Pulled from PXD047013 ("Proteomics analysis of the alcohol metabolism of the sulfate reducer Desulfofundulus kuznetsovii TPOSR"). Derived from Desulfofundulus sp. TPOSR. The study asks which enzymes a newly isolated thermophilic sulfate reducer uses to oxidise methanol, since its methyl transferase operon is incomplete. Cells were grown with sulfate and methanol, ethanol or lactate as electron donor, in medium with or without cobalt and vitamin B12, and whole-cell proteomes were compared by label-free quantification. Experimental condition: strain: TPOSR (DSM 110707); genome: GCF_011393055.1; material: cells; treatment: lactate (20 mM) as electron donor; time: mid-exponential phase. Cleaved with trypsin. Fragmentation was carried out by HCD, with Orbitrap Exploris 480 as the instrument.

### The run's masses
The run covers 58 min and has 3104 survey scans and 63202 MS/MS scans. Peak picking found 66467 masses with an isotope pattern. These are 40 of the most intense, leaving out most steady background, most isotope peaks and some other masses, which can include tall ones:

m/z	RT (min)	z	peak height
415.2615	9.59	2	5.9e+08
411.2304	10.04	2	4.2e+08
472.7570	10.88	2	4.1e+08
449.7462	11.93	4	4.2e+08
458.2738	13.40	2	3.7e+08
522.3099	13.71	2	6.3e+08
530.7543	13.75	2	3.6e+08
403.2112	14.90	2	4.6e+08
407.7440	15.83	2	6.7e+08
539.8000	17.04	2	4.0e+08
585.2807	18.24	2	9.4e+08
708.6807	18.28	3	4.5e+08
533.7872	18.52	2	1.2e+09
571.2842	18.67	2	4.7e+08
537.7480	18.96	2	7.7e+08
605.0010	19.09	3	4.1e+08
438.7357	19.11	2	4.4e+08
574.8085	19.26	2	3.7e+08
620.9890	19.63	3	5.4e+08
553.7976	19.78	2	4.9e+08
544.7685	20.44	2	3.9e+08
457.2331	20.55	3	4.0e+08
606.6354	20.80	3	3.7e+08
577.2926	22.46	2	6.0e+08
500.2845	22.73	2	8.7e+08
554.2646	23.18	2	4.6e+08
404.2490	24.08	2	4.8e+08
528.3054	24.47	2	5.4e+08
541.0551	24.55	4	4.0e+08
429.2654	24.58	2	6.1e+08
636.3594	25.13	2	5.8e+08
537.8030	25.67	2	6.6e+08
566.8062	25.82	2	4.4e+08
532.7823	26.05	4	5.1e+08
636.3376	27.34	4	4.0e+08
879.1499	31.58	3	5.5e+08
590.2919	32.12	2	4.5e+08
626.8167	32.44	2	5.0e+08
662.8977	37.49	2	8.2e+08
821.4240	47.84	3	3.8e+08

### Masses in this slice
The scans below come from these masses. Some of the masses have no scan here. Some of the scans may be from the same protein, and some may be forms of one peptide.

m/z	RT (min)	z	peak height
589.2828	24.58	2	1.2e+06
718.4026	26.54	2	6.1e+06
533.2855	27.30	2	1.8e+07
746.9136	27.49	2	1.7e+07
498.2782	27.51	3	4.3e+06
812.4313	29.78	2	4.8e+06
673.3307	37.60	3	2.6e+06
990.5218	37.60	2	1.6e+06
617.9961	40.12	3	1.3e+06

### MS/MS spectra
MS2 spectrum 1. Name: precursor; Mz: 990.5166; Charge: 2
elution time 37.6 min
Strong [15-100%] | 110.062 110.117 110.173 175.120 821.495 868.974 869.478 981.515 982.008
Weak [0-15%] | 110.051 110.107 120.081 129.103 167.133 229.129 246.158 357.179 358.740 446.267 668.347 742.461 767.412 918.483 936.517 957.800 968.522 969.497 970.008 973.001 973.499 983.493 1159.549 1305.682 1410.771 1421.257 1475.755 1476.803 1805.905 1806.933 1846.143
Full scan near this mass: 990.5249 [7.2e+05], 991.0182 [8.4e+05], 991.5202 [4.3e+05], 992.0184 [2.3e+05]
Proposed peptides:
1. QDLMGITREDLVYSIAR	very likely
Peak annotations:
y1 175.120
y2-NH3 229.129
y2 246.158
b3 357.179
y7 821.495
y15²⁺ 868.974
y15²⁺+i 869.478
y8 936.517
p-H2O²⁺ 981.515
p-NH3²⁺ 982.008
b10 1159.549
y11-NH3 1305.682
b16 1805.905

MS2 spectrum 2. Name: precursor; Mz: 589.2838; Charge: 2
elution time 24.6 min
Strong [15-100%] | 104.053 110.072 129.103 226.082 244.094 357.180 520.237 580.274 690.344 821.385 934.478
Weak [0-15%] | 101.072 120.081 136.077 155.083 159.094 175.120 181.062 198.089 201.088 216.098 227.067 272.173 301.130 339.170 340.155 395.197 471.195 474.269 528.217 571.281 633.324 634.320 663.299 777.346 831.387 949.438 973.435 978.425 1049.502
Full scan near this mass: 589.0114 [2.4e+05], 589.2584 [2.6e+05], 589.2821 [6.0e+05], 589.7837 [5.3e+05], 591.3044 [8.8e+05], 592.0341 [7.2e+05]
Proposed peptides:
1. QDLMGITRED	near certain
Peak annotations:
a1 101.072
imm. M 104.053
a2 216.098
b2-H2O 226.082
b2-NH3 227.067
b2 244.094
b3-H2O 339.170
b3-NH3 340.155
b3 357.180
b4-NH3 471.195
y4 520.237
b5-NH3 528.217
p-H2O²⁺ 580.274
y5 633.324
y6 690.344
y7 821.385
y8 934.478
y9 1049.502

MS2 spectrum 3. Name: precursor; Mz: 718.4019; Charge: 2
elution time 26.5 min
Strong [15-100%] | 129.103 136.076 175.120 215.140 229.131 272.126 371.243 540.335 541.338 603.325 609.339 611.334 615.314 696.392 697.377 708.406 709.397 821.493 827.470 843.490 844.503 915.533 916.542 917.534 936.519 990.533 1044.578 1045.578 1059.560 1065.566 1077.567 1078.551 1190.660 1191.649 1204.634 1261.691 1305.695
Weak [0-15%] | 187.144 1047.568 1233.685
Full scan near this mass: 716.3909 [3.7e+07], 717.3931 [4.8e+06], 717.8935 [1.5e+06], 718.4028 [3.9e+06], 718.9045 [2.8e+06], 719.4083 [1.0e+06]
Against scan 1, this peptide measures about 544.23 Da lighter. Recurring here: scan 1's y1, y7 and y8. Moved by the same mass: scan 1's b10 to 615.314 (b5 here), b16 to 1261.691 (b11 here).
Proposed peptides:
1. ITREDLVYSIAR	near certain
Peak annotations:
imm. Y 136.076
y1 175.120
a2 187.144
b2 215.140
y2-NH3 229.131
b3 371.243
y5 609.339
y10²⁺ 611.334
b5 615.314
y6 708.406
p-H2O²⁺ 709.397
y7 821.493
b7 827.470
y8 936.519
b8 990.533
y9-H2O 1047.568
b9-H2O 1059.560
y9 1065.566
b9 1077.567
b10 1190.660
y10-NH3 1204.634
a11 1233.685
b11 1261.691
y11-NH3 1305.695

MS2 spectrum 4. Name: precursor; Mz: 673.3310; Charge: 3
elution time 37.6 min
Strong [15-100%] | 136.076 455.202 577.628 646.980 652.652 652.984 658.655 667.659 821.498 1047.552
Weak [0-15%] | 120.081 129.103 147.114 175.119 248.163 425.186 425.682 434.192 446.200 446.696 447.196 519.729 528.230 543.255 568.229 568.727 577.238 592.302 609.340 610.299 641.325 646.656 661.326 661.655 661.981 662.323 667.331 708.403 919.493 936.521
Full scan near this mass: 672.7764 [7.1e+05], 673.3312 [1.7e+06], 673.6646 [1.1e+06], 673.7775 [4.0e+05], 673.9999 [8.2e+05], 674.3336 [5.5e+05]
Proposed peptides:
1. QDLMGITREDLVYSIAR + a calcium ion in place of two protons (+37.947 Da) (site open)	toss-up
Peak annotations:
imm. Y 136.076
y1 175.119
y9-H2O²⁺ 543.255
y5-NH3 592.302
y5 609.340
p-H2O³⁺ 667.331
p-NH3³⁺ 667.659
y6 708.403
y7 821.498
y8-NH3 919.493
y8 936.521

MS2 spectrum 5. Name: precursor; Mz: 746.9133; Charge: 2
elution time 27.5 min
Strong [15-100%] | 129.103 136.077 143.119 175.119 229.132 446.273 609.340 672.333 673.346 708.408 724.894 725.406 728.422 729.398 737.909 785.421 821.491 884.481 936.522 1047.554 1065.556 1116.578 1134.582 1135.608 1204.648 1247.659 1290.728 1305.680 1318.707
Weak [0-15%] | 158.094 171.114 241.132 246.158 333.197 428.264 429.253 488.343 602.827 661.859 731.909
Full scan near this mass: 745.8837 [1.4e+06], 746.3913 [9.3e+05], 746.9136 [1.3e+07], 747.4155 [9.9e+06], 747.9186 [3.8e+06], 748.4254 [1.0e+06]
Relative to scan 3, the neutral mass is about 57.02 Da heavier. Shared peaks include scan 3's y1, y5, y6, y7, y8 and y9. Shifted by that mass: scan 3's b3 to 428.264 (b4 here), b5 to 672.333 (b6 here), b7 to 884.481 (b8 here), b8 to 1047.554 (b9 here), b9 to 1134.582 (b10 here).
Proposed peptides:
1. GITREDLVYSIAR	near certain
Peak annotations:
imm. Y 136.077
a2 143.119
y1-NH3 158.094
b2 171.114
y1 175.119
y2-NH3 229.132
y2 246.158
b4 428.264
y4-NH3 429.253
y4 446.273
y10-NH3²⁺ 602.827
y5 609.340
y11²⁺ 661.859
b6 672.333
y6 708.408
p-H2O²⁺ 737.909
b7 785.421
y7 821.491
b8 884.481
y8 936.522
b9 1047.554
y9 1065.556
b10-H2O 1116.578
b10 1134.582
y10-NH3 1204.648
b11 1247.659
y11-NH3 1305.680
b12 1318.707

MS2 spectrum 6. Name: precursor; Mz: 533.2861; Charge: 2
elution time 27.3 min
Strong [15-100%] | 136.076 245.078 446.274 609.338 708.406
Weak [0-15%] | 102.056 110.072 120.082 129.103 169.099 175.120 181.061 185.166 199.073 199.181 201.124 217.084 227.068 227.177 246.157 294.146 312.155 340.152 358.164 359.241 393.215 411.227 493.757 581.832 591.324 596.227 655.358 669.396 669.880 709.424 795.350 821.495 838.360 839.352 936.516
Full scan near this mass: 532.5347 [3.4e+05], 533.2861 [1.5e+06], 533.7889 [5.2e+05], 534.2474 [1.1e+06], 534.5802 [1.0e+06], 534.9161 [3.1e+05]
Compared with scan 3, the neutral mass is about 370.23 Da lighter. Recurring here: that scan's y1, y5, y6, y7 and y8. Shifted by that mass: scan 3's b5 to 245.078 (b2 here).
Proposed peptides:
1. EDLVYSIAR	near certain
Peak annotations:
a1 102.056
imm. Y 136.076
y1 175.120
internal SI 201.124
a2 217.084
b2-H2O 227.068
b2 245.078
y2 246.157
b3-H2O 340.152
b3 358.164
y3 359.241
y4 446.274
y5-H2O 591.324
y5 609.338
y6 708.406
y7 821.495
y8 936.516

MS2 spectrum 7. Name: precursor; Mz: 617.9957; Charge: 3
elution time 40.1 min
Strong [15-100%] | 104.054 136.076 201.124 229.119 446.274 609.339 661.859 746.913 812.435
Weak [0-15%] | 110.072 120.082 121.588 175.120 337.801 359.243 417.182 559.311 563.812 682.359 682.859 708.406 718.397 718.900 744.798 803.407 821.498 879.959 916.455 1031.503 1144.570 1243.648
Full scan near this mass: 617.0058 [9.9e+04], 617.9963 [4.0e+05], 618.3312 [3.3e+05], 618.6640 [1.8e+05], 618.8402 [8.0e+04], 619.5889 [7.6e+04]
Relative to scan 1, this peptide measures about 128.05 Da lighter. Shared peaks include that scan's y1 and y7. Shifted by that mass: that scan's b3 to 229.119 (b2 here).
Proposed peptides:
1. DLMGITREDLVYSIAR	near certain
Peak annotations:
imm. M 104.054
imm. Y 136.076
y1 175.120
a2 201.124
b2 229.119
y3 359.243
b4 417.182
y4 446.274
y5 609.339
y11²⁺ 661.859
y6 708.406
y12²⁺ 718.397
y12²⁺+i 718.900
y13²⁺ 746.913
y14²⁺ 812.435
y7 821.498
b8 916.455
b10 1144.570
b11 1243.648

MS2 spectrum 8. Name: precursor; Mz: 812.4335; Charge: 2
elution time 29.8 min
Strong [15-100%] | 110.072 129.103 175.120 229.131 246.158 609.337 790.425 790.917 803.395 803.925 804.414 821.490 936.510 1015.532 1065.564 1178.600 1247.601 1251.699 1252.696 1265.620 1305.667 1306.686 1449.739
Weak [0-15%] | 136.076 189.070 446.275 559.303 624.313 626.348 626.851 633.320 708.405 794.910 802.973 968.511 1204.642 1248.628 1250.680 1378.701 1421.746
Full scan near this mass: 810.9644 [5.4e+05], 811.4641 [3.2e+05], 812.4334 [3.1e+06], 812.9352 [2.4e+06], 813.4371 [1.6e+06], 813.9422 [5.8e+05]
Against scan 5, this peptide measures about 131.04 Da heavier. Recurring here: that scan's y1, y2, y4, y5, y6, y7, y8 and y9. Moved by the same mass: that scan's b4 to 559.303 (b5 here), b8 to 1015.532 (b9 here), b9 to 1178.600 (b10 here), b10 to 1265.620 (b11 here), b11 to 1378.701 (b12 here).
Proposed peptides:
1. MGITREDLVYSIAR	near certain
Peak annotations:
imm. Y 136.076
y1 175.120
b2 189.070
y2-NH3 229.131
y2 246.158
y4 446.275
b5 559.303
y5 609.337
b11-H2O²⁺ 624.313
b11²⁺ 633.320
y6 708.405
p-NH3²⁺ 803.925
y7 821.490
y8 936.510
b9 1015.532
y9 1065.564
b10 1178.600
y10-NH3 1204.642
b11-H2O 1247.601
b11 1265.620
y11-NH3 1305.667
b12 1378.701
a13 1421.746
b13 1449.739

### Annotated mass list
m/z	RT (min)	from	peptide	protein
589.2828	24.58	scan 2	QDLMGITRED	Adenylylsulfate reductase subunit A (A0A1M6L506)
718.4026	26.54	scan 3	ITREDLVYSIAR	Adenylylsulfate reductase subunit A (A0A1M6L506)
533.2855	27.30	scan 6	EDLVYSIAR	Adenylylsulfate reductase subunit A (A0A1M6L506)
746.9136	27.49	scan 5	GITREDLVYSIAR	Adenylylsulfate reductase subunit A (A0A1M6L506)
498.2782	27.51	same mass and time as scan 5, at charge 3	GITREDLVYSIAR	Adenylylsulfate reductase subunit A (A0A1M6L506)
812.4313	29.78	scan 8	MGITREDLVYSIAR	Adenylylsulfate reductase subunit A (A0A1M6L506)
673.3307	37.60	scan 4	QDLMGITREDLVYSIAR + a calcium ion in place of two protons (+37.947 Da) (site open) (only a guess)	Adenylylsulfate reductase subunit A (A0A1M6L506), if the peptide is right
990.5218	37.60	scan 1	QDLMGITREDLVYSIAR	Adenylylsulfate reductase subunit A (A0A1M6L506)
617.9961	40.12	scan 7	DLMGITREDLVYSIAR	Adenylylsulfate reductase subunit A (A0A1M6L506)

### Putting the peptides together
- Scans 1, 2, 3, 5, 6, 7 and 8: 7 peptides of Adenylylsulfate reductase subunit A (SAMN02745219_03058, A0A1M6L506, Desulfofundulus thermosubterraneus). These scans cover residues 83-99 of its 627 residues. Scan 4 may belong here too.